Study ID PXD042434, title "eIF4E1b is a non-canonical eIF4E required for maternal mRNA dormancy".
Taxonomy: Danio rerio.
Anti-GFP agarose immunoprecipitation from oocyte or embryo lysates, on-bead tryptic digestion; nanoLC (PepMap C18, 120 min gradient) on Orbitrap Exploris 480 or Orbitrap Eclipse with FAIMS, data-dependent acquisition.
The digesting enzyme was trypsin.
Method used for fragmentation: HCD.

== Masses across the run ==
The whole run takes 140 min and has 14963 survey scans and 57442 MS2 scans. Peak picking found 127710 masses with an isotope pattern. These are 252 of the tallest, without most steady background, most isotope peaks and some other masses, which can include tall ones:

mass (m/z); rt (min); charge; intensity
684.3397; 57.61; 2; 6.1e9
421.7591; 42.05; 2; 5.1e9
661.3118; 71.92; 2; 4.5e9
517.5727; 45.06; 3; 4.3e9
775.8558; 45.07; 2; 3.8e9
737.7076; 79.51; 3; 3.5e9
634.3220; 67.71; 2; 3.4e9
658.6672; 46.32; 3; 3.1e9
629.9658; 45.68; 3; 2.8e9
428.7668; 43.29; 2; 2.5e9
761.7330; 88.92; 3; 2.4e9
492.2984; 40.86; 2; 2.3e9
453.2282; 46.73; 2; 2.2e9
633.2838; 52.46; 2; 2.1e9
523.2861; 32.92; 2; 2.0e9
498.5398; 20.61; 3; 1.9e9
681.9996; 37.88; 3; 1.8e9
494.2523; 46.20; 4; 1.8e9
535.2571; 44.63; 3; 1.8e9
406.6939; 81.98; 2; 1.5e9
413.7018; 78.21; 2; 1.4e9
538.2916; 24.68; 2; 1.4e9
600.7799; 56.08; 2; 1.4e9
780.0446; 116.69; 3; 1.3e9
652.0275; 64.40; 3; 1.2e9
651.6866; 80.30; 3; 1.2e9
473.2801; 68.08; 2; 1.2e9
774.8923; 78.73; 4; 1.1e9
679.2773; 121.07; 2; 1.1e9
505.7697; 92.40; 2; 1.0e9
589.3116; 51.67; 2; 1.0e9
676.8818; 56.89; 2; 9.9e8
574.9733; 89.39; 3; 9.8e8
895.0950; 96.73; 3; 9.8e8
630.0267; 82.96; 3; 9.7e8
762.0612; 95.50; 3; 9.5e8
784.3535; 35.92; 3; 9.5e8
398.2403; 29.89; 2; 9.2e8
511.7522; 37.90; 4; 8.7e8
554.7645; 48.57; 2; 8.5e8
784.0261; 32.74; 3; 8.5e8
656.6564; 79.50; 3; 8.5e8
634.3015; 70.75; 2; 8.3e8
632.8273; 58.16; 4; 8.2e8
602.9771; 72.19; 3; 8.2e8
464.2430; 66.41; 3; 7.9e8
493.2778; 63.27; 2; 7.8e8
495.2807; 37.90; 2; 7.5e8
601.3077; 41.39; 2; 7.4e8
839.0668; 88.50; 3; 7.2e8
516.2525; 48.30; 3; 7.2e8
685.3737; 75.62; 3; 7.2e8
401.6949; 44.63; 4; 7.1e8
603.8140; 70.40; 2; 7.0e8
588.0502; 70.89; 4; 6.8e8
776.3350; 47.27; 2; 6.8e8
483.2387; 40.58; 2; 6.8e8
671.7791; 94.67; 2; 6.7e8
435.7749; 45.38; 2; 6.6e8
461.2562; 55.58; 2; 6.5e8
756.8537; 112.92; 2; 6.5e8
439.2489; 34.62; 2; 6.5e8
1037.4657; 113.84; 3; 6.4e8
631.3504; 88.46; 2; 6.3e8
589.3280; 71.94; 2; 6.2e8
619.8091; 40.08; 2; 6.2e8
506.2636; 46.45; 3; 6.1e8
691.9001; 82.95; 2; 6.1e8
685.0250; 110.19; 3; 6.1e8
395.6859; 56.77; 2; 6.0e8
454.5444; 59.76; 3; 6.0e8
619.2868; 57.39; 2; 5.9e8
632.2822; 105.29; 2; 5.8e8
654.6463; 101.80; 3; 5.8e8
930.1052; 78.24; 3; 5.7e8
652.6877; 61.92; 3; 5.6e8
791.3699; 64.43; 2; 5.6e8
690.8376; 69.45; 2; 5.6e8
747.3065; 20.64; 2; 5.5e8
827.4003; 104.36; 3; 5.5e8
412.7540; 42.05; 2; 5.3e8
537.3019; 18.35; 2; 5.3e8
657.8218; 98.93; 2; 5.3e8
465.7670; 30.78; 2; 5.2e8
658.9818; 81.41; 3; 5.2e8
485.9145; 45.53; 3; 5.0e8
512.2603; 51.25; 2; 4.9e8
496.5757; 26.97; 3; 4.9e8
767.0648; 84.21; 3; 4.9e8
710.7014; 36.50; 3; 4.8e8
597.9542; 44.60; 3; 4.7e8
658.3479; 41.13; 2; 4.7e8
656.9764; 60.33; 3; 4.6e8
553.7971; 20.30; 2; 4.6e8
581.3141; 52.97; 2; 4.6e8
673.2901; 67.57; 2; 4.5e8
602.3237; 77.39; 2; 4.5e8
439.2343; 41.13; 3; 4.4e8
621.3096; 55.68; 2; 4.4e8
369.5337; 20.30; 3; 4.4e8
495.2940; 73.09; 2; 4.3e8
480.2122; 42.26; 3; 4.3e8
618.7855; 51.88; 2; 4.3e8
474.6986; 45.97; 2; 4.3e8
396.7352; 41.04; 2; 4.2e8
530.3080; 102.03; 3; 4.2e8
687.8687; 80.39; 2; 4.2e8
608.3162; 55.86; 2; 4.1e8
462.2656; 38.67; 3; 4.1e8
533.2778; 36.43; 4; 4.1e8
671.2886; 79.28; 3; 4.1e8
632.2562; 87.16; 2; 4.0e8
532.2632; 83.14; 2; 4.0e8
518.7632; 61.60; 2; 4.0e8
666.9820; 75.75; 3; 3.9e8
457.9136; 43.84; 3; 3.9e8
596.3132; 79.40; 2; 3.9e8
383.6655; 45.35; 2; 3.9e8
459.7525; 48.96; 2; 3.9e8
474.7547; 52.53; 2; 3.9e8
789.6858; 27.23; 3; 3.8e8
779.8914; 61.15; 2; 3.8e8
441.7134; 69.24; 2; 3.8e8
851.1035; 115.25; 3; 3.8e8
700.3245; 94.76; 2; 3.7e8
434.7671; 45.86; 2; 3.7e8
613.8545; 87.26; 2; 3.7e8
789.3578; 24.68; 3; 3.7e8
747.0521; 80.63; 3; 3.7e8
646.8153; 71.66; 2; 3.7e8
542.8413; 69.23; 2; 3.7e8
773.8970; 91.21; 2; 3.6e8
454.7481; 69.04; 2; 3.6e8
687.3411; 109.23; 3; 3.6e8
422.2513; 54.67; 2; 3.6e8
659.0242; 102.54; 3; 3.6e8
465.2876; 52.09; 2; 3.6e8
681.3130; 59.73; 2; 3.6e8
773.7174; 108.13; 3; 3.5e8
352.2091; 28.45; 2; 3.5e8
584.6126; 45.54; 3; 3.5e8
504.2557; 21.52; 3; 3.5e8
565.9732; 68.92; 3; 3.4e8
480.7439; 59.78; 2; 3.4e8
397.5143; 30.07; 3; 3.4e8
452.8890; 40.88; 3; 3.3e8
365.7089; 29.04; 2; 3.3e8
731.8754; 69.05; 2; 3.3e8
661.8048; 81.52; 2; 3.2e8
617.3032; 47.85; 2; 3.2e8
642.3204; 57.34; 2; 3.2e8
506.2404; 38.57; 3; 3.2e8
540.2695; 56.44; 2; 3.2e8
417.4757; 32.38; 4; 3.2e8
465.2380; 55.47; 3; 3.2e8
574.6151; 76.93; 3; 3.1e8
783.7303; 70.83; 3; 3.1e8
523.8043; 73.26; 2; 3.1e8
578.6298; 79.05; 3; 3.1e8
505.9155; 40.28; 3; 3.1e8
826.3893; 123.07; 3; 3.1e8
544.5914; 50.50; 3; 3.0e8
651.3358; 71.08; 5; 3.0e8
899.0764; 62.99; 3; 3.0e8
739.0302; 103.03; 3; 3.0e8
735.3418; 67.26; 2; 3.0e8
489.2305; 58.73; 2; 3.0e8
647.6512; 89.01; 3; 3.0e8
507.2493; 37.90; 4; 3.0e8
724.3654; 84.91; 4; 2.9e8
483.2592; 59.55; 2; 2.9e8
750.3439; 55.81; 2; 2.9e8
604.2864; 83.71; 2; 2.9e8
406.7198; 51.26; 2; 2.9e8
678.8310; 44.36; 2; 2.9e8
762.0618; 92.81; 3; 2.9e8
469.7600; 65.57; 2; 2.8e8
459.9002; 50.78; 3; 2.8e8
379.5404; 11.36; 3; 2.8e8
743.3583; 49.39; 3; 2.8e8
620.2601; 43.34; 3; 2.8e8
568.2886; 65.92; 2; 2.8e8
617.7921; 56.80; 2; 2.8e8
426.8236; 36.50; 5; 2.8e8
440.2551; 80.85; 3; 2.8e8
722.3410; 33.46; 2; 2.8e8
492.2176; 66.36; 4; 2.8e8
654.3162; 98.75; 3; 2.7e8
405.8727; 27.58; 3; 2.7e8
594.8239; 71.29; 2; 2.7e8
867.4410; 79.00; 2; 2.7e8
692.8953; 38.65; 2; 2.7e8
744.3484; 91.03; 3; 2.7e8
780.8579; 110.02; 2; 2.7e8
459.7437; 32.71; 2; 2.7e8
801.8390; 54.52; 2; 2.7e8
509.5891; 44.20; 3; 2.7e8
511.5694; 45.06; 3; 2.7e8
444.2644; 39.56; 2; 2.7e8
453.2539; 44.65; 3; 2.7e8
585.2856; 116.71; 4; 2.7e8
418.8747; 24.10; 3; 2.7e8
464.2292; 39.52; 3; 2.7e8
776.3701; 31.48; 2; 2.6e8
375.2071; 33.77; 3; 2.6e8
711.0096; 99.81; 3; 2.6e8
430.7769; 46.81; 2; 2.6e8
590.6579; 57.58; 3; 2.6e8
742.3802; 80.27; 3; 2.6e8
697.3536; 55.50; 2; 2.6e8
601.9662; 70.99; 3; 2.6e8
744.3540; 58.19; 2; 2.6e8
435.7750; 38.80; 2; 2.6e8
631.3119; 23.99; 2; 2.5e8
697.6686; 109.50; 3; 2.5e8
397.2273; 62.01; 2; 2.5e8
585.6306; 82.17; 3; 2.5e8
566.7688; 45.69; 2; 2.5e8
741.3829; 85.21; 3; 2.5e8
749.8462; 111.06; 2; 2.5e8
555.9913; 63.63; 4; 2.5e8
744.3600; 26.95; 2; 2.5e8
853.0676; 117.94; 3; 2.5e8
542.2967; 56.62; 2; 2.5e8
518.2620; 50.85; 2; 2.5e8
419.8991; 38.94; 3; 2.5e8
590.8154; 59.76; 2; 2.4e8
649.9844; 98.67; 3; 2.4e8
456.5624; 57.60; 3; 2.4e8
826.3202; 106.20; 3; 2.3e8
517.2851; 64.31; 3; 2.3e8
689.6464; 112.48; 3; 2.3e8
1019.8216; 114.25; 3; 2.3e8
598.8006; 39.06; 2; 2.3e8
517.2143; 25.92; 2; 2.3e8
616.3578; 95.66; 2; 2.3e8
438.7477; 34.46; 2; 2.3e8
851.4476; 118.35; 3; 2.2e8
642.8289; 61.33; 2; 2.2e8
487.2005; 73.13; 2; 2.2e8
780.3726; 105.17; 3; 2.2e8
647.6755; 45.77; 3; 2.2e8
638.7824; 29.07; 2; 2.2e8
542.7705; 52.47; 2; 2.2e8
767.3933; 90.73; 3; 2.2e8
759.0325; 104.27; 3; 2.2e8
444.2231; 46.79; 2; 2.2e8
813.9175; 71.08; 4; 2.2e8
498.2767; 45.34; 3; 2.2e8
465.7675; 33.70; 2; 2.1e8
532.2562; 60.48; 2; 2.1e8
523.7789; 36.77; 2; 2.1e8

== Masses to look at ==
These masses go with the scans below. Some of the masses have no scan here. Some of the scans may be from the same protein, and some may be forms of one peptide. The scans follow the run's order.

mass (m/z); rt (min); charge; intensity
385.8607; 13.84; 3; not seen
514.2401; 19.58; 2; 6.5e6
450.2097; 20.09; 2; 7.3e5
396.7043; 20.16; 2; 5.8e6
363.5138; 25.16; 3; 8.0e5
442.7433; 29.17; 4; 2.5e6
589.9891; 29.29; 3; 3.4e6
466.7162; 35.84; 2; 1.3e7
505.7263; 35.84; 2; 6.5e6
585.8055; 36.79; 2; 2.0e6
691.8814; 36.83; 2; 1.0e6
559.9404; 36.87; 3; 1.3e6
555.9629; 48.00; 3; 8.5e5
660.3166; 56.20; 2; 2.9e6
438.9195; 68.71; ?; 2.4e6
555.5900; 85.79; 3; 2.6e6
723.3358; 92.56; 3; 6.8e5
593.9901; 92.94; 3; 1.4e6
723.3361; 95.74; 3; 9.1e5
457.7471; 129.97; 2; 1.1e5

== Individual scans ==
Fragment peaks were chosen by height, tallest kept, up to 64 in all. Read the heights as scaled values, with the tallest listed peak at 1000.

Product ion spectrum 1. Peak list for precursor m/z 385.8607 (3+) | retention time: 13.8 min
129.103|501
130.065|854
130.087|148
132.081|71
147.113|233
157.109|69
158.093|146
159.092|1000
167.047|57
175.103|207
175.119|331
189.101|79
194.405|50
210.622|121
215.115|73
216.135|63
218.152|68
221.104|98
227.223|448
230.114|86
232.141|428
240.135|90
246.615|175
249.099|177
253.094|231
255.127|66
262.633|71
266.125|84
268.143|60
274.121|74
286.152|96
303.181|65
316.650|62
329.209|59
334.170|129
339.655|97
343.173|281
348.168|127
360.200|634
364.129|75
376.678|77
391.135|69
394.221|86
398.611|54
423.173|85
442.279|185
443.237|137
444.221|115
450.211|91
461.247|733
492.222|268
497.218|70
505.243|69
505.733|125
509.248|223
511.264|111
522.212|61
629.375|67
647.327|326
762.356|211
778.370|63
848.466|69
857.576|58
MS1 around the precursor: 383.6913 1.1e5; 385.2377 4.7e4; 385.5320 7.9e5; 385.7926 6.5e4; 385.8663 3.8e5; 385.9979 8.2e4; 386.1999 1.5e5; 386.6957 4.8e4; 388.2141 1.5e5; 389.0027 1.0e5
Peak assignments:
175.119,y1 +R
232.141,y2 +G
360.200,y3 +Q
461.247,y4 +T
647.327,y5 +W
762.356,y6 +D
450.211,y7(2+) +H
394.221,b3 +KQH
509.248,b4 +D
255.127,b4(2+)
348.168,b5(2+) +W
157.109,y1-H2O
158.093,y1-NH3
215.115,y2-NH3
343.173,y3-NH3
443.237,y4-H2O
444.221,y4-NH3
240.135,b2-NH3
189.101,b3-NH3(2+)
492.222,b4-NH3
246.615,b4-NH3(2+)
339.655,b5-NH3(2+)
778.370,b6-H2O
230.114,TQ internal
253.094,HD internal
266.125,QH internal
159.092,Imm-W
Putative peptide: KQHDWTQGR - secure, 99%

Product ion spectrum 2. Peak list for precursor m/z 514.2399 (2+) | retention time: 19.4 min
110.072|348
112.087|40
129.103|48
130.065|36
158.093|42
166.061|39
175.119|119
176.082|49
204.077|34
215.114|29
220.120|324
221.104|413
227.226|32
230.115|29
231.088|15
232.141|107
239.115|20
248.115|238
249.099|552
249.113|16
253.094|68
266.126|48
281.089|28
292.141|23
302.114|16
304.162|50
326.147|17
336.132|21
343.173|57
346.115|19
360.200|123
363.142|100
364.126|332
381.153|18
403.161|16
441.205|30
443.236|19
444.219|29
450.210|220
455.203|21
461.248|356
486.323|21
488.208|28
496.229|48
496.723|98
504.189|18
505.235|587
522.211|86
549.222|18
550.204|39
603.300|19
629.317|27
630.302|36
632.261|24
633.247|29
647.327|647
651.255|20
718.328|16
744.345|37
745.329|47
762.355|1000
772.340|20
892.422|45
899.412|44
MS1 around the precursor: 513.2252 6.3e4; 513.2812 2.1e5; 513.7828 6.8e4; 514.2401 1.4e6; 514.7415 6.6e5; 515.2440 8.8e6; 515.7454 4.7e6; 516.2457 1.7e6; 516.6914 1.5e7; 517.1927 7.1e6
Relative to scan 1, the neutral mass is about 128.10 Da lighter. The peaks in common include scan 1's y1, y2, y3, y4, y5, y6 and y7(2+). Shifted by that mass: that scan's b3 to 266.126 (b2 here), b4 to 381.153 (b3 here).
Peak assignments:
175.119,y1 +R
232.141,y2 +G
360.200,y3 +Q
461.248,y4 +T
647.327,y5 +W
762.355,y6 +D
899.412,y7 +H
450.210,y7(2+)
266.126,b2 +QH
381.153,b3 +D
158.093,y1-NH3
215.114,y2-NH3
343.173,y3-NH3
443.236,y4-H2O
444.219,y4-NH3
629.317,y5-H2O
630.302,y5-NH3
744.345,y6-H2O
745.329,y6-NH3
441.205,y7-H2O(2+)
248.115,b2-H2O
249.099,b2-NH3
363.142,b3-H2O
364.126,b3-NH3
549.222,b4-H2O
550.204,b4-NH3
651.255,b5-NH3
505.235,precursor-H2O(2+)
230.115,TQ internal
253.094,HD internal
302.114,DW internal
403.161,DWT internal
110.072,Imm-H
112.087,Imm-R-NH3
Putative peptide: QHDWTQGR - secure, 99%

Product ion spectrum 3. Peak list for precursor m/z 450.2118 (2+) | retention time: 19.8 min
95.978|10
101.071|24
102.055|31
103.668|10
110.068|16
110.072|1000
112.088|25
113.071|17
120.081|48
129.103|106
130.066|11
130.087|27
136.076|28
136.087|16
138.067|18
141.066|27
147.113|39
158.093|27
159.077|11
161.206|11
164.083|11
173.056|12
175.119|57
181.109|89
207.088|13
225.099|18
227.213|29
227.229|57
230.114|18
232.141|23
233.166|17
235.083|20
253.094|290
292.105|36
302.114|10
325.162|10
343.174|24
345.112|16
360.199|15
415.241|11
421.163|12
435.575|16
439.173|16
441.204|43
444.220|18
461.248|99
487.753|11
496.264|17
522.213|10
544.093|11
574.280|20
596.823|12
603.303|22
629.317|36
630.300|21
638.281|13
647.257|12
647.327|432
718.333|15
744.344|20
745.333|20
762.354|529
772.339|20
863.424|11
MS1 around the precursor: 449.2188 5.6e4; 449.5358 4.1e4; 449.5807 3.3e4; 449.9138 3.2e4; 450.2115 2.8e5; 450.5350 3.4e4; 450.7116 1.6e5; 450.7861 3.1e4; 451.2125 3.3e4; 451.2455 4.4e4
Relative to scan 2, this peptide measures about 128.06 Da lighter. Shared peaks include scan 2's y1, y2, y3, y4, y5 and y6. Shifted by that mass: scan 2's b3 to 253.094 (b2 here).
Peak assignments:
175.119,y1 +R
232.141,y2 +G
360.199,y3 +Q
461.248,y4 +T
647.327,y5 +W
762.354,y6 +D
253.094,b2 +HD
439.173,b3 +W
158.093,y1-NH3
343.174,y3-NH3
444.220,y4-NH3
629.317,y5-H2O
630.300,y5-NH3
744.344,y6-H2O
745.333,y6-NH3
235.083,b2-H2O
421.163,b3-H2O
522.213,b4-H2O
225.099,a2
441.204,precursor-H2O(2+)
230.114,TQ internal
302.114,DW internal
101.071,Imm-Q
110.072,Imm-H
112.088,Imm-R-NH3
Putative peptide: HDWTQGR - secure, 99%

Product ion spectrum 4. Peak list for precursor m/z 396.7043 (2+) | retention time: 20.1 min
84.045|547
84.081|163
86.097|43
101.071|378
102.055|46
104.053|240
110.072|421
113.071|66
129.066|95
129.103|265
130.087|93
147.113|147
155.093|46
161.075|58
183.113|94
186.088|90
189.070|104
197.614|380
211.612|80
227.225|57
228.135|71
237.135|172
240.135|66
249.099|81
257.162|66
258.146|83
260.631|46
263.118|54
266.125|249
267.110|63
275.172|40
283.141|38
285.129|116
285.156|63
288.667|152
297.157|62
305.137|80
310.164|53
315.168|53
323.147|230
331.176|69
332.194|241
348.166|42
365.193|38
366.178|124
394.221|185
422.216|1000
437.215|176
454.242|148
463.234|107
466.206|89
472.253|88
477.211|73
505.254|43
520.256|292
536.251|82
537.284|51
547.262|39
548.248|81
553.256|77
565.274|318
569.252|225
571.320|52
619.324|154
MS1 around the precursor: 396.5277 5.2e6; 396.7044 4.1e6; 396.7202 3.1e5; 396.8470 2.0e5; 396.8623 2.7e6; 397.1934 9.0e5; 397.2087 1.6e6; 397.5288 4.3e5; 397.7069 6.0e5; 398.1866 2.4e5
Peak assignments: no ion series assigned
Putative peptide: unidentified

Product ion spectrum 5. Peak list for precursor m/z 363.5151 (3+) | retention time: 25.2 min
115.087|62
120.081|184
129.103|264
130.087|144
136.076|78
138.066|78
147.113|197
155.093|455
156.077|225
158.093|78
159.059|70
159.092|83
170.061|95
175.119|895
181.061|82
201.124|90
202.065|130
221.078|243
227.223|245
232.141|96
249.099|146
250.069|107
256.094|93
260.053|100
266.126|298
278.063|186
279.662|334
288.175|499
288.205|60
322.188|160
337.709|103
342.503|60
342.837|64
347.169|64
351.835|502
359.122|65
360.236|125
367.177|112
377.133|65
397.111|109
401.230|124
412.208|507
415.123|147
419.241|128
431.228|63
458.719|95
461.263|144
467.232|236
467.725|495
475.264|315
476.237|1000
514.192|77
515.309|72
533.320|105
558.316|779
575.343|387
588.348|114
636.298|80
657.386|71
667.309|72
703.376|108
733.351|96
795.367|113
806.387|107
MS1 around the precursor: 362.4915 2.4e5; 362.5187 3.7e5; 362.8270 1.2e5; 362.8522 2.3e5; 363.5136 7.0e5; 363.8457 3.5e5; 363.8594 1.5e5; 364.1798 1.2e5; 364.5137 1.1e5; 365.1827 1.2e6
Peak assignments:
175.119,y1 +R
575.343,y4 +PFR
288.175,y4(2+)
337.709,y5(2+) +V
412.208,y6(2+) +C[+45.9877]
476.237,y7(2+) +Q
266.126,b2 +HQ
415.123,b3 +C[+45.9877]
514.192,b4 +V
158.093,y1-NH3
461.263,y3-NH3
558.316,y4-NH3
279.662,y4-NH3(2+)
657.386,y5-NH3
806.387,y6-NH3
467.725,y7-NH3(2+)
249.099,b2-NH3
397.111,b3-H2O
250.069,QC[+45.9877]-CO internal
278.063,QC[+45.9877] internal
377.133,QC[+45.9877]V internal
401.230,PFR internal
120.081,Imm-F
Putative peptide: HQC[+45.9877]VPFRR - probable, 90%

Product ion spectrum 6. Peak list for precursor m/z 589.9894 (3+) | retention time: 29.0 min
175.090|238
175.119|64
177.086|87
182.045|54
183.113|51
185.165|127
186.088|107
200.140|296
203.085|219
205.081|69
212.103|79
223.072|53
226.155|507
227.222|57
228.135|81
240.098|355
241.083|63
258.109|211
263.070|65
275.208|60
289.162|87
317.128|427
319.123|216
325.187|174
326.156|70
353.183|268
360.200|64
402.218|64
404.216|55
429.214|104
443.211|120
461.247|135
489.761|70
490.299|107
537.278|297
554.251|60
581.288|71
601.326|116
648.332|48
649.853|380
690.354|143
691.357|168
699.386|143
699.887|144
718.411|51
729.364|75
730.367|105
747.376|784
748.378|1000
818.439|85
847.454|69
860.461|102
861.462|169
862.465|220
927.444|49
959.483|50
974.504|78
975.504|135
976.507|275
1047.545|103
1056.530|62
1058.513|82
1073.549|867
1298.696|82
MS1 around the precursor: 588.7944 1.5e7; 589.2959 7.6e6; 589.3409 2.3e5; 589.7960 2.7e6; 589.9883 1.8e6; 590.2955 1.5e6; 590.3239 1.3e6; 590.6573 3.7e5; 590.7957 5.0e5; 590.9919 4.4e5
Peak assignments:
275.208,y2 +KK
490.299,y4 +SQ
718.411,y6 +EV
847.454,y7 +E
1073.549,y9 +PE
537.278,y9(2+)
601.326,y10(2+) +K
1298.696,y11 +P
649.853,y11(2+)
699.386,y12(2+) +V
258.109,b2 +EQ
747.376,b13(2+)
1056.530,y9-NH3
240.098,b2-H2O
241.083,b2-NH3
353.183,b3-H2O
581.288,b10-H2O(2+)
226.155,PK internal
699.887,y12(2+)+i
Putative peptide: EQIVPKPEEEVSQKK - secure, 99%
Likely also present: MANIGTQTAGGR [z=2] - y1 175.119, b2 203.085, y3 289.162, b3 317.128, y4 360.200, y5 461.247, y7 690.354, y9 860.461, y10 974.504

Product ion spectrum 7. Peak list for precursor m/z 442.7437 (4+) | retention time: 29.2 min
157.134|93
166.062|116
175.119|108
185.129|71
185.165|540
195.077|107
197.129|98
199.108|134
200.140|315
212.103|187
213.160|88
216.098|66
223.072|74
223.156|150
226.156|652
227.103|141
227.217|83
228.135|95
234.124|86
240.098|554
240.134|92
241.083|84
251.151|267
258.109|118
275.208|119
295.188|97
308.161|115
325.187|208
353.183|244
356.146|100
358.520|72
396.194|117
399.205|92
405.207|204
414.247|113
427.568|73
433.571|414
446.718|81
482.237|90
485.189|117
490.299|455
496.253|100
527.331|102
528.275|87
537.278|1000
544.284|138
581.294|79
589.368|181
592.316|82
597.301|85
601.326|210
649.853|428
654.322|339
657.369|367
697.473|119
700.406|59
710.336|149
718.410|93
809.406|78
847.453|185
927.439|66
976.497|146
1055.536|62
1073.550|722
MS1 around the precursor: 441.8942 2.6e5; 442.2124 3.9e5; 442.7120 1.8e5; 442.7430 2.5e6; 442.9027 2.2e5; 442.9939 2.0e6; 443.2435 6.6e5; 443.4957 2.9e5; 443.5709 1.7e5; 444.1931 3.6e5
Same neutral mass as scan 6, in a different charge state and at about the same time. The peaks in common include scan 6's y2, y4, y6, y7, y9, y9(2+), y10(2+) and y11(2+).
Peak assignments:
275.208,y2 +KK
490.299,y4 +SQ
589.368,y5 +V
295.188,y5(2+)
197.129,y5(3+)
718.410,y6 +E
847.453,y7 +E
976.497,y8 +E
1073.550,y9 +P
537.278,y9(2+)
358.520,y9(3+)
601.326,y10(2+) +K
649.853,y11(2+) +P
433.571,y11(3+)
258.109,b2 +EQ
700.406,y6-H2O
1055.536,y9-H2O
528.275,y9-H2O(2+)
592.316,y10-H2O(2+)
240.098,b2-H2O
241.083,b2-NH3
353.183,b3-H2O
581.294,b10-H2O(2+)
185.165,IV-CO internal
199.108,PE-CO internal
213.160,IV internal
216.098,SQ internal
226.156,PK internal
227.103,PE internal
356.146,PEE internal
485.189,PEEE internal
710.336,PKPEEE internal
Putative peptide: EQIVPKPEEEVSQKK - secure, 99%

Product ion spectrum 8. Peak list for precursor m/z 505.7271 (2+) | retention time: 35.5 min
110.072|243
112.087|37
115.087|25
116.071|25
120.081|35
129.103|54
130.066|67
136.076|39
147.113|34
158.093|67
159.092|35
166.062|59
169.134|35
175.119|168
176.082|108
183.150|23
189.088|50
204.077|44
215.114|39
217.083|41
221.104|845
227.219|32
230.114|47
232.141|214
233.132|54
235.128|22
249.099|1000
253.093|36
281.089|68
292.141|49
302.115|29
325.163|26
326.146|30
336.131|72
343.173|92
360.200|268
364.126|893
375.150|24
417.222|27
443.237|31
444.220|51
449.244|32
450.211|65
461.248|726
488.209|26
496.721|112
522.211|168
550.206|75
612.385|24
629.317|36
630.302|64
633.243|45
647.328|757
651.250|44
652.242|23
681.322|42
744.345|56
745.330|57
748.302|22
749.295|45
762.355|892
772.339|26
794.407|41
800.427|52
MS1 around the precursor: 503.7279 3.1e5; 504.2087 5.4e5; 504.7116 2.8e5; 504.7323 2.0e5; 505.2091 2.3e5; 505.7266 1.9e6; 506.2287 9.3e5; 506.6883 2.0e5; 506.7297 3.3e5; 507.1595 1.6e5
Relative to scan 2, this peptide measures about 17.03 Da lighter. Shared peaks include that scan's y1, y2, y3, y4, y5, y6 and y7(2+). Moved by the same mass: that scan's b2 to 249.099, b3 to 364.126.
Peak assignments:
175.119,y1 +R
232.141,y2 +G
360.200,y3 +Q
461.248,y4 +T
647.328,y5 +W
762.355,y6 +D
450.211,y7(2+) +H
249.099,b2 +(-17.03)-QH
364.126,b3 +D
550.206,b4 +W
651.250,b5 +T
158.093,y1-NH3
215.114,y2-NH3
343.173,y3-NH3
443.237,y4-H2O
444.220,y4-NH3
629.317,y5-H2O
630.302,y5-NH3
744.345,y6-H2O
745.330,y6-NH3
633.243,b5-H2O
221.104,a2
336.131,a3
522.211,a4
496.721,precursor-H2O(2+)
230.114,TQ internal
253.093,HD internal
302.115,DW internal
110.072,Imm-H
112.087,Imm-R-NH3
159.092,Imm-W
Putative peptide: (-17.03)-QHDWTQGR - secure, 99%

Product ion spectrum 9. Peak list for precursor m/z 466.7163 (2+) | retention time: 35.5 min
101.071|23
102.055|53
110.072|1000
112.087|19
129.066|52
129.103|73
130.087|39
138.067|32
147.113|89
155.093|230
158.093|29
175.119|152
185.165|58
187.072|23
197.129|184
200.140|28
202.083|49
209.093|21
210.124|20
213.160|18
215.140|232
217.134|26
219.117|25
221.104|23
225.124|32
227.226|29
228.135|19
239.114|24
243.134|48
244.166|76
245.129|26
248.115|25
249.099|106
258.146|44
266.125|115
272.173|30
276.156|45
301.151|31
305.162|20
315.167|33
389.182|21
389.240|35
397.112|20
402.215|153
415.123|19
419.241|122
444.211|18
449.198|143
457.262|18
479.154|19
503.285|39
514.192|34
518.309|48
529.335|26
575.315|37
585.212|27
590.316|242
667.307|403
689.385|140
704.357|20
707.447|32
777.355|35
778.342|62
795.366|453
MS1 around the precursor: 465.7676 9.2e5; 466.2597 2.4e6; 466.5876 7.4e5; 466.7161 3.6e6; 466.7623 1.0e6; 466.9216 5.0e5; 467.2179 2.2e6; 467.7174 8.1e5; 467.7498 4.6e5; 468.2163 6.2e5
Relative to scan 5, the neutral mass is about 156.11 Da lighter. Recurring here: scan 5's b2, b3, b4 and y1. Moved by the same mass: scan 5's y4 to 419.241 (y3 here).
Peak assignments:
175.119,y1 +R
419.241,y3 +PF
518.309,y4 +V
667.307,y5 +C[+45.9877]
795.366,y6 +Q
266.125,b2 +HQ
415.123,b3 +C[+45.9877]
514.192,b4 +V
158.093,y1-NH3
305.162,y2-NH3
402.215,y3-NH3
778.342,y6-NH3
248.115,b2-H2O
249.099,b2-NH3
397.112,b3-H2O
197.129,VP internal
217.134,PF-CO internal
245.129,PF internal
101.071,Imm-Q
110.072,Imm-H
112.087,Imm-R-NH3
Putative peptide: HQC[+45.9877]VPFR - probable, 90%

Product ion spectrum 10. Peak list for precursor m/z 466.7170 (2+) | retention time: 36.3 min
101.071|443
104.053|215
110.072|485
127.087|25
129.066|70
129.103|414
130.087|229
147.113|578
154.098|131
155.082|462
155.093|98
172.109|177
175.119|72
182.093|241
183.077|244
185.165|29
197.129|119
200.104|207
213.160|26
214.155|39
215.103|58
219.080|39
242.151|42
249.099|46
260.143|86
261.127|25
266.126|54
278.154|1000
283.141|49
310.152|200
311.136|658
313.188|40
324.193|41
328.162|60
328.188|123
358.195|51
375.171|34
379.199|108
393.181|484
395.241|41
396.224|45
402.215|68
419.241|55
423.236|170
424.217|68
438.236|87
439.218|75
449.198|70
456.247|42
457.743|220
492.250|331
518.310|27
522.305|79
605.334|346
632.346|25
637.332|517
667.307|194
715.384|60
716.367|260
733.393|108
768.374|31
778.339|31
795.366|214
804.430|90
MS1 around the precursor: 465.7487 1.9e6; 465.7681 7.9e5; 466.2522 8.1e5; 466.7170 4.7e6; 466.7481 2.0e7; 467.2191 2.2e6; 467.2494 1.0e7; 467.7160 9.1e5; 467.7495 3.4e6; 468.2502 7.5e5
Same precursor as scan 9. Recurring here: scan 9's b2, y1, y3, y4, y5 and y6.
Peak assignments:
175.119,y1 +R
419.241,y3 +PF
518.310,y4 +V
667.307,y5 +C[+45.9877]
795.366,y6 +Q
266.126,b2 +HQ
402.215,y3-NH3
778.339,y6-NH3
249.099,b2-NH3
101.071,Imm-Q
110.072,Imm-H
Putative peptide: HQC[+45.9877]VPFR - probable, 90%

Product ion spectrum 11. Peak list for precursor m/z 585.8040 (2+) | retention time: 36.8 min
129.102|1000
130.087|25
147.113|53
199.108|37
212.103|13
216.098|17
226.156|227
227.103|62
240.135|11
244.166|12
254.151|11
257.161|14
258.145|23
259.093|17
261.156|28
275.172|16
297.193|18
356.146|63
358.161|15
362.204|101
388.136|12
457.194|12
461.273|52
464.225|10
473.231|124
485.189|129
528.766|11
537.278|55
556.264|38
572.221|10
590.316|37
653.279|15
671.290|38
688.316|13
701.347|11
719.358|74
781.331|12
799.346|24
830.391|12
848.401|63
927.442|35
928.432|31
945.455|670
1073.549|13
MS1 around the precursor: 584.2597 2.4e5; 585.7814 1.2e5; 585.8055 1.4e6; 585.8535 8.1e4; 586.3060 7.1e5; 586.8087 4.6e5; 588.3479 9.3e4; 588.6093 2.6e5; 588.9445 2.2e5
Peak assignments:
147.113,y1 +K
275.172,y2 +Q
362.204,y3 +S
461.273,y4 +V
590.316,y5 +E
719.358,y6 +E
848.401,y7 +E
945.455,y8 +P
473.231,y8(2+)
1073.549,y9 +K
537.278,y9(2+)
226.156,b2 +PK
129.102,y1-H2O
130.087,y1-NH3
257.161,y2-H2O
258.145,y2-NH3
701.347,y6-H2O
830.391,y7-H2O
927.442,y8-H2O
928.432,y8-NH3
464.225,y8-H2O(2+)
528.766,y9-NH3(2+)
199.108,PE-CO internal
216.098,SQ internal
227.103,PE internal
259.093,EE internal
356.146,PEE internal
358.161,EEV internal
388.136,EEE internal
485.189,PEEE internal
671.290,PEEEVS internal
Putative peptide: PKPEEEVSQK - secure, 99%

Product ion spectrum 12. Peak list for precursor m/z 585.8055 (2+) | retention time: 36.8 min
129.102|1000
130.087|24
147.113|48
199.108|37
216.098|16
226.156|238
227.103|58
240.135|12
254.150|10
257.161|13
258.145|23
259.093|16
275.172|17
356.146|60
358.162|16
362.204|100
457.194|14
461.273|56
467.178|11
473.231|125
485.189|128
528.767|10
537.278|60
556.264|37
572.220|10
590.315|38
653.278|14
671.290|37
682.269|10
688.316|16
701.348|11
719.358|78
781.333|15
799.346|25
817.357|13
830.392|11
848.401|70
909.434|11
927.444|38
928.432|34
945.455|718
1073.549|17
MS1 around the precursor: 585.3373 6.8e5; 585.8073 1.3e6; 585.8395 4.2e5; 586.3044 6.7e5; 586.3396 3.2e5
The same precursor as scan 11 and at about the same time. The peaks in common include that scan's y4, y5, y6, y7, y8, y8(2+), y9 and y9(2+).
Peak assignments:
147.113,y1 +K
275.172,y2 +Q
362.204,y3 +S
461.273,y4 +V
590.315,y5 +E
719.358,y6 +E
848.401,y7 +E
945.455,y8 +P
473.231,y8(2+)
1073.549,y9 +K
537.278,y9(2+)
226.156,b2 +PK
129.102,y1-H2O
130.087,y1-NH3
257.161,y2-H2O
258.145,y2-NH3
701.348,y6-H2O
830.392,y7-H2O
927.444,y8-H2O
928.432,y8-NH3
528.767,y9-NH3(2+)
199.108,PE-CO internal
216.098,SQ internal
227.103,PE internal
259.093,EE internal
356.146,PEE internal
358.162,EEV internal
485.189,PEEE internal
671.290,PEEEVS internal
Putative peptide: PKPEEEVSQK - secure, 99%

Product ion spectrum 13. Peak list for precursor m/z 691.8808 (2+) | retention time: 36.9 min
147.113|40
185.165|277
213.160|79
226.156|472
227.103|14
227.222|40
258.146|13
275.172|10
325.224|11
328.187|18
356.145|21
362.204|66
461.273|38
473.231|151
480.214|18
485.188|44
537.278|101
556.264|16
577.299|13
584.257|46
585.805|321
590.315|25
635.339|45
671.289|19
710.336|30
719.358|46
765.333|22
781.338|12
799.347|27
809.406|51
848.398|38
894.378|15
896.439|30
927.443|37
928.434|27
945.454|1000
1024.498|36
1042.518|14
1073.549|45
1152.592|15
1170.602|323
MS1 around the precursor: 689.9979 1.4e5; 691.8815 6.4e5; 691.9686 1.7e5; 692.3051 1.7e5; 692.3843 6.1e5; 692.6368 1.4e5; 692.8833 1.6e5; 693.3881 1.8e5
Against scan 12, the neutral mass is about 212.15 Da heavier. Recurring here: scan 12's y4, y5, y6, y7, y8, y8(2+), y9 and y9(2+).
Peak assignments:
147.113,y1 +K
275.172,y2 +Q
362.204,y3 +S
461.273,y4 +V
590.315,y5 +E
719.358,y6 +E
848.398,y7 +E
945.454,y8 +P
473.231,y8(2+)
1073.549,y9 +K
537.278,y9(2+)
1170.602,y10 +P
585.805,y10(2+)
635.339,y11(2+) +V
213.160,b2 +IV
258.146,y2-NH3
927.443,y8-H2O
928.434,y8-NH3
1152.592,y10-H2O
185.165,a2
226.156,PK internal
227.103,PE internal
325.224,VPK internal
356.145,PEE internal
485.188,PEEE internal
584.257,PEEEV internal
671.289,PEEEVS internal
710.336,PKPEEE internal
Putative peptide: IVPKPEEEVSQK - secure, 99%

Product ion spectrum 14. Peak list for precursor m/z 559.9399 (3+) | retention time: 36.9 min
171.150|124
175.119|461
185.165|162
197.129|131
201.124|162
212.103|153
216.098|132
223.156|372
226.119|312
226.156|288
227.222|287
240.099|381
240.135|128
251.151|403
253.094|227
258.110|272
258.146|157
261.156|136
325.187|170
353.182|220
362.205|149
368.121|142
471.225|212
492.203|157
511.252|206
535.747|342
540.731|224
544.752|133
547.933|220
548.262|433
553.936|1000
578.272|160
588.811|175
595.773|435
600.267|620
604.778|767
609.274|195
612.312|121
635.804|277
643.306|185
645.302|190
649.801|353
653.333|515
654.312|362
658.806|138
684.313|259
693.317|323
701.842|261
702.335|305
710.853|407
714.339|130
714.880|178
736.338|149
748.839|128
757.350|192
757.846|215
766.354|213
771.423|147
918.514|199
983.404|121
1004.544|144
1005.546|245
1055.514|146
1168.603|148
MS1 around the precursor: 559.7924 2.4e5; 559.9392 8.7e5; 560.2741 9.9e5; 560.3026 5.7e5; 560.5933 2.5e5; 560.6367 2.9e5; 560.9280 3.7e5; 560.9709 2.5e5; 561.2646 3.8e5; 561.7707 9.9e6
Compared with scan 7, the neutral mass is about 90.15 Da lighter. Shared peaks include that scan's b2. Shifted by that mass, divided by the ion's charge: scan 7's y9 to 983.404 (y8 here), y9(2+) to 492.203 (y8(2+) here), y11(2+) to 604.778 (y10(2+) here).
Peak assignments:
362.205,y3 +SQK
983.404,y8
492.203,y8(2+)
604.778,y10(2+) +PK
654.312,y11(2+) +V
710.853,y12(2+) +I
258.110,b2 +EQ
544.752,b9(2+)
609.274,b10(2+) +E
658.806,b11(2+) +V
766.354,b13(2+) +SQ
258.146,y2-NH3
595.773,y10-H2O(2+)
645.302,y11-H2O(2+)
240.099,b2-H2O
353.182,b3-H2O
471.225,b8-H2O(2+)
535.747,b9-H2O(2+)
600.267,b10-H2O(2+)
649.801,b11-H2O(2+)
693.317,b12-H2O(2+)
757.350,b13-H2O(2+)
757.846,b13-NH3(2+)
553.936,precursor-H2O(3+)
197.129,VP internal
216.098,SQ internal
226.156,PK internal
Putative peptide: EQIVPKPEEEVSQK with a calcium ion in place of two protons (+37.947 Da) (unlocalised) - probable, 90%

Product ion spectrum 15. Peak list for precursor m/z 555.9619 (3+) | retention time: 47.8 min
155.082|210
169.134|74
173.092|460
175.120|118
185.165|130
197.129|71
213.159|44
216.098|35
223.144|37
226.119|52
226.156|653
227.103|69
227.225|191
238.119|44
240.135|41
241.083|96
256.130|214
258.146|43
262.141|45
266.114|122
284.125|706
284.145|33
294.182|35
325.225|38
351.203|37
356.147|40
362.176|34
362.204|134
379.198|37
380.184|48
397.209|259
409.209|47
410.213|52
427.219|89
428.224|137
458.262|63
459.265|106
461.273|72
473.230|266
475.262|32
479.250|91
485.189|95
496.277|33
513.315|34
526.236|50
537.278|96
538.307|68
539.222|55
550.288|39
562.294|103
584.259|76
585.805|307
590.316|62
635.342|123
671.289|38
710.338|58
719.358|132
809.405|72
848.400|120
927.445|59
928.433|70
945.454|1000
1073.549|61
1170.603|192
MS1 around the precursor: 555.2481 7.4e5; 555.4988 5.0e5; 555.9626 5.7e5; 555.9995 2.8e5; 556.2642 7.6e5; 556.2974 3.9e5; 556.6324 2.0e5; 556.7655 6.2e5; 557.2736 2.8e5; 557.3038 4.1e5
Relative to scan 13, this peptide measures about 283.12 Da heavier. The peaks in common include that scan's y7, y8, y8(2+), y9, y9(2+), y10, y10(2+) and y11(2+). Moved by the same mass: that scan's b2 to 496.277 (b4 here).
Peak assignments:
362.204,y3 +SQK
461.273,y4 +V
590.316,y5 +E
719.358,y6 +E
848.400,y7 +E
945.454,y8 +P
473.230,y8(2+)
1073.549,y9 +K
537.278,y9(2+)
1170.603,y10 +P
585.805,y10(2+)
635.342,y11(2+) +V
284.125,b2 +(+26.02)-EQ
397.209,b3 +I
496.277,b4 +V
258.146,y2-NH3
173.092,y3-NH3(2+)
927.445,y8-H2O
928.433,y8-NH3
266.114,b2-H2O
379.198,b3-H2O
380.184,b3-NH3
479.250,b4-NH3
256.130,a2
550.288,precursor-NH3(3+)
169.134,VP-CO internal
185.165,IV-CO internal
197.129,VP internal
213.159,IV internal
216.098,SQ internal
226.156,PK internal
227.103,PE internal
325.225,VPK internal
356.147,PEE internal
485.189,PEEE internal
584.259,PEEEV internal
671.289,PEEEVS internal
710.338,PKPEEE internal
Putative peptide: (+26.02)-EQIVPKPEEEVSQK - favoured, 80%

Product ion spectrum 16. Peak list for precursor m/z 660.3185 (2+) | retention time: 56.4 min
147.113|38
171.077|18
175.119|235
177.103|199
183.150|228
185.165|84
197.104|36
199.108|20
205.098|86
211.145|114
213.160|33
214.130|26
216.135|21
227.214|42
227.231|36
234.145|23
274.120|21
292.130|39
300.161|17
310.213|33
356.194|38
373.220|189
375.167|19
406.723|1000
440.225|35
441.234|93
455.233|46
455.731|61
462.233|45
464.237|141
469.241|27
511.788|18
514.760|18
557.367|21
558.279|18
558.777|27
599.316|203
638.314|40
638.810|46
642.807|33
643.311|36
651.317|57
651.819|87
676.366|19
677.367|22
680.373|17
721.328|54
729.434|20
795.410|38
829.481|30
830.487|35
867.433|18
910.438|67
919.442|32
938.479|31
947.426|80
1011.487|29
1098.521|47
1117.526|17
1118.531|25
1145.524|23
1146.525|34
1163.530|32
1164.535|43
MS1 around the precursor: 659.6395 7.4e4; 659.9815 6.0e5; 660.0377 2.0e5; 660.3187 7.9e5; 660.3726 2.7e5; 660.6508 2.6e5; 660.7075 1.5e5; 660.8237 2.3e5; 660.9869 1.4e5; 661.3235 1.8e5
Peak assignments: no ion series assigned
Putative peptide: no reliable match

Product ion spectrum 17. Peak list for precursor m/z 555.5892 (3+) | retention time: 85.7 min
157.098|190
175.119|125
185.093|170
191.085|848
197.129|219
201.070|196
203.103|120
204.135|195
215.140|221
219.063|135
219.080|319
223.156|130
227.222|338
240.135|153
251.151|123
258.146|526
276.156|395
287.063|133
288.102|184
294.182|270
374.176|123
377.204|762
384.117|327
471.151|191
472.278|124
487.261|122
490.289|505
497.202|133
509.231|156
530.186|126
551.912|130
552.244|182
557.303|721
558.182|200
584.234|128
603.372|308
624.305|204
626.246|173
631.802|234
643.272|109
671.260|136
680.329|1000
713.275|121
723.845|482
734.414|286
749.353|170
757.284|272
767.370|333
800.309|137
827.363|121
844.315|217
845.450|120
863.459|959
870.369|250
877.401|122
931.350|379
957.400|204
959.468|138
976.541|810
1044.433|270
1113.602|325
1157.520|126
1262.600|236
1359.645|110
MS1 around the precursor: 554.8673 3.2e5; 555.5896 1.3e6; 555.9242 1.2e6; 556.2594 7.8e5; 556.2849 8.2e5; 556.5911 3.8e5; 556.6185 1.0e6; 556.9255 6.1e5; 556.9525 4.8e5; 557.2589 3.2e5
Peak assignments:
276.156,y2 +EK
377.204,y3 +T
490.289,y4 +L
603.372,y5 +I
734.414,y6 +M
863.459,y7 +E
976.541,y8 +I
1113.602,y9 +H
557.303,y9(2+)
1262.600,y10 +C[+45.9877]
631.802,y10(2+)
1359.645,y11 +P
680.329,y11(2+)
723.845,y12(2+) +S
219.080,b2 +MS
931.350,b8
258.146,y2-H2O
472.278,y4-H2O
845.450,y7-H2O
201.070,b2-H2O
288.102,b3-H2O
191.085,a2
157.098,SP-CO internal
185.093,SP internal
197.129,LT-H2O internal
215.140,LT internal
223.156,HI-CO internal
251.151,HI internal
287.063,C[+45.9877]H internal
374.176,IEM internal
384.117,PC[+45.9877]H internal
471.151,SPC[+45.9877]H internal
487.261,IEMI internal
497.202,PC[+45.9877]HI internal
626.246,PC[+45.9877]HIE internal
757.284,PC[+45.9877]HIEM internal
Putative peptide: MSSPC[+45.9877]HIEMILTEK - probable, 90%

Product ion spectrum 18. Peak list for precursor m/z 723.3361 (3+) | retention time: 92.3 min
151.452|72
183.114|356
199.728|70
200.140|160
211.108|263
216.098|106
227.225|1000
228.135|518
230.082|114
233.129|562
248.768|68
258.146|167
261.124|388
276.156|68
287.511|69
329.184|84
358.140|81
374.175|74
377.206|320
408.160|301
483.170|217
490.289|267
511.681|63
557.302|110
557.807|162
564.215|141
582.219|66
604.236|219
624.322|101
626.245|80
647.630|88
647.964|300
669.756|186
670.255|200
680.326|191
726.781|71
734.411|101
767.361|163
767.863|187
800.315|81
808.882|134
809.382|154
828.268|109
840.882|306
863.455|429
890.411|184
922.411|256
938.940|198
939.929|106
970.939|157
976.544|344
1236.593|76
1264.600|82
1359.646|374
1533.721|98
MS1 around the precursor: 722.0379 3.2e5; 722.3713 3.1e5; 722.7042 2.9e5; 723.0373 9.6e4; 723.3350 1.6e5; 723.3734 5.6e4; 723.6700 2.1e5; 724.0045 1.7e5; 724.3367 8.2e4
Against scan 17, the neutral mass is about 503.24 Da heavier. The peaks in common include that scan's y3, y4, y6, y7, y8, y9(2+), y11 and y11(2+).
Peak assignments:
276.156,y2 +EK
377.206,y3 +T
490.289,y4 +L
734.411,y6 +MI
863.455,y7 +E
976.544,y8 +I
557.302,y9(2+) +H
1359.646,y11 +PC[+45.9877]
680.326,y11(2+)
1533.721,y13 +SS
767.361,y13(2+)
840.882,y14(2+) +M[+15.9949]
922.411,y15(2+) +Y
970.939,y16(2+) +P
647.630,y16(3+)
228.135,b2 +IN
258.146,y2-H2O
808.882,y14-CH4SO(2+)
890.411,y15-CH4SO(2+)
938.940,y16-CH4SO(2+)
211.108,b2-NH3
200.140,a2
374.175,IEM internal
408.160,PYM[+15.9949] internal
626.245,PC[+45.9877]HIE internal
767.863,y13(2+)+i
809.382,y14-CH4SO(2+)+i
Putative peptide: INPYM[+15.9949]SSPC[+45.9877]HIEMILTEK - probable, 90%

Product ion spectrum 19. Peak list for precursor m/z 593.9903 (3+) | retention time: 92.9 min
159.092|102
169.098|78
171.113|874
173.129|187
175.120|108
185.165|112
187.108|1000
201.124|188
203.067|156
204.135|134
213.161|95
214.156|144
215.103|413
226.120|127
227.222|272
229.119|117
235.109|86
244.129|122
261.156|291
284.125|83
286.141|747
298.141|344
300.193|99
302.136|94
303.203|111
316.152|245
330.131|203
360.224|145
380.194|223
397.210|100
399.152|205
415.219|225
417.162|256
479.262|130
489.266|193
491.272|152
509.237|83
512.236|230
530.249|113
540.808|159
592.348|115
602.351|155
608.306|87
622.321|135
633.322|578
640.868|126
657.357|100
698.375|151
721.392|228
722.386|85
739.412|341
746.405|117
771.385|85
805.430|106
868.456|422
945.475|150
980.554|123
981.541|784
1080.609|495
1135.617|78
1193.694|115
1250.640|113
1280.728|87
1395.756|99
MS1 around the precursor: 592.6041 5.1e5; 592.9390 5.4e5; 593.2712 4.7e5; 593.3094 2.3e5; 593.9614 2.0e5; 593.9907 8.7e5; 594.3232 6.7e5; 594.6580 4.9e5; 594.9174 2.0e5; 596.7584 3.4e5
Peak assignments:
261.156,y2 +NK
360.224,y3 +V
489.266,y4 +Q(+0.98)
602.351,y5 +I
739.412,y6 +H
868.456,y7 +E
981.541,y8 +I
491.272,y8(2+)
1080.609,y9 +V
540.808,y9(2+)
1193.694,y10 +L
1280.728,y11 +S
640.868,y11(2+)
1395.756,y12 +D
698.375,y12(2+)
805.430,y14(2+) +DV
171.113,b2 +GL
286.141,b3 +D
244.129,y2-NH3
722.386,y6-NH3
173.129,SL-CO internal
185.165,LV-CO internal
187.108,DV-CO internal
201.124,SL internal
203.067,DS internal
213.161,LV internal
215.103,DV internal
229.119,LD internal
284.125,VDS-H2O internal
298.141,DSL-H2O internal
300.193,SLV internal
302.136,VDS internal
316.152,DSL internal
330.131,DVD internal
380.194,IEH internal
415.219,VDSL internal
417.162,DVDS internal
479.262,VIEH internal
509.237,EHIQ(+0.98) internal
Putative peptide: GLDVDSLVIEHIQ(+0.98)VNK - secure, 99%

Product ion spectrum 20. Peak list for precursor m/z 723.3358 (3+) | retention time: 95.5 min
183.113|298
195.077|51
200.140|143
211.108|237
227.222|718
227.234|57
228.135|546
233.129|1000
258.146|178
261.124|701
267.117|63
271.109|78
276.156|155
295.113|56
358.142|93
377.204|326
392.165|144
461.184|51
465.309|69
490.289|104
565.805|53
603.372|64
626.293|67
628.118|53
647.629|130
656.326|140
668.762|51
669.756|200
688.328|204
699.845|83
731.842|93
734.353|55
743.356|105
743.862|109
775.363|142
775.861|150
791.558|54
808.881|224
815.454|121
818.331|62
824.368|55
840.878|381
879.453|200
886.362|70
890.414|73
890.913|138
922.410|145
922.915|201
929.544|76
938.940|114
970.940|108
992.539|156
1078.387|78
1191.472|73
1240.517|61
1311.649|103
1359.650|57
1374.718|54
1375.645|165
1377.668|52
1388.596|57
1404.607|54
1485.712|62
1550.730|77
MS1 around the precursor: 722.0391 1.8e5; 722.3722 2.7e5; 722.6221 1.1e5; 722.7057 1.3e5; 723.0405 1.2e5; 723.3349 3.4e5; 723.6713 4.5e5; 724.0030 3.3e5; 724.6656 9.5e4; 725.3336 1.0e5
The same precursor as scan 18, but 3 min later. A modification may sit on another residue here, which would move the fragments between the two sites. Recurring here: that scan's b2, y2, y3, y4, y14(2+), y15(2+), y16(2+) and y16(3+).
Peak assignments:
276.156,y2 +EK
377.204,y3 +T
490.289,y4 +L
603.372,y5 +I
879.453,y7 +EM[+15.9949]
992.539,y8 +I
1375.645,y11 +PC[+45.9877]H
688.328,y11(2+)
731.842,y12(2+) +S
775.363,y13(2+) +S
840.878,y14(2+) +M
922.410,y15(2+) +Y
970.940,y16(2+) +P
647.629,y16(3+)
228.135,b2 +IN
890.414,b8
258.146,y2-H2O
815.454,y7-CH4SO
1311.649,y11-CH4SO
656.326,y11-CH4SO(2+)
699.845,y12-CH4SO(2+)
1485.712,y13-CH4SO
743.356,y13-CH4SO(2+)
808.881,y14-CH4SO(2+)
938.940,y16-CH4SO(2+)
211.108,b2-NH3
200.140,a2
392.165,PYM internal
743.862,y13-CH4SO(2+)+i
775.861,y13(2+)+i
922.915,y15(2+)+i
Putative peptide: INPYMSSPC[+45.9877]HIEM[+15.9949]ILTEK - probable, 90%

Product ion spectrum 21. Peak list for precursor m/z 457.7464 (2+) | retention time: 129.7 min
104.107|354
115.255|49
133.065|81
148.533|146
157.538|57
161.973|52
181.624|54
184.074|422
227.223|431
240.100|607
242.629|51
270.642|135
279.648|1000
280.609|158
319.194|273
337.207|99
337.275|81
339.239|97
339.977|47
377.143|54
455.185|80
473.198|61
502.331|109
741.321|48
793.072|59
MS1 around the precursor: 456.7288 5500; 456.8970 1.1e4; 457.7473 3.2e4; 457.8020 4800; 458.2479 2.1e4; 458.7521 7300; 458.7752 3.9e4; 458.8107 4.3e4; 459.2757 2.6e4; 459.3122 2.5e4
Peak assignments: no ion series assigned
Putative peptide: none found

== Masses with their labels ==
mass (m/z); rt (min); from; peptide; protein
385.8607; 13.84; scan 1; KQHDWTQGR; rpl17
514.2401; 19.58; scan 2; QHDWTQGR; rpl17
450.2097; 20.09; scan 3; HDWTQGR; rpl17
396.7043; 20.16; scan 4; unknown; -
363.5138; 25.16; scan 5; HQC[+45.9877]VPFRR; rpl17
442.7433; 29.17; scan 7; EQIVPKPEEEVSQKK; rpl17
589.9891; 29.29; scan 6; EQIVPKPEEEVSQKK; rpl17
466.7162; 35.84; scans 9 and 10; HQC[+45.9877]VPFR; rpl17
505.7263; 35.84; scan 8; (-17.03)-QHDWTQGR; rpl17
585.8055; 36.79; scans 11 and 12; PKPEEEVSQK; rpl17
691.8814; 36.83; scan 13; IVPKPEEEVSQK; rpl17
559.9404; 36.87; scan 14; EQIVPKPEEEVSQK plus a calcium ion in place of two protons (+37.947 Da), site not determined; rpl17
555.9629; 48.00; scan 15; (+26.02)-EQIVPKPEEEVSQK (uncertain); rpl17, if the peptide is right
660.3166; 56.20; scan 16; unknown; -
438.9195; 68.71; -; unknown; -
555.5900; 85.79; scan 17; MSSPC[+45.9877]HIEMILTEK; rpl17
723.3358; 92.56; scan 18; INPYM[+15.9949]SSPC[+45.9877]HIEMILTEK; rpl17
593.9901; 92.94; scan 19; GLDVDSLVIEHIQ(+0.98)VNK; rpl17
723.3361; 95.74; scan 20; INPYMSSPC[+45.9877]HIEM[+15.9949]ILTEK; rpl17
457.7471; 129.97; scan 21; unknown; -

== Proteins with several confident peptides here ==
- Scans 1, 2, 3, 5, 6, 7, 8, 9, 10, 11, 12, 13, 14, 17, 18, 19 and 20: 12 peptides of Large ribosomal subunit protein uL22 (rpl17, Q7T1K0). These scans cover residues 55-62, 74-82, 106-121 and 136-168 of its 184 residues. Scan 15 may belong here too.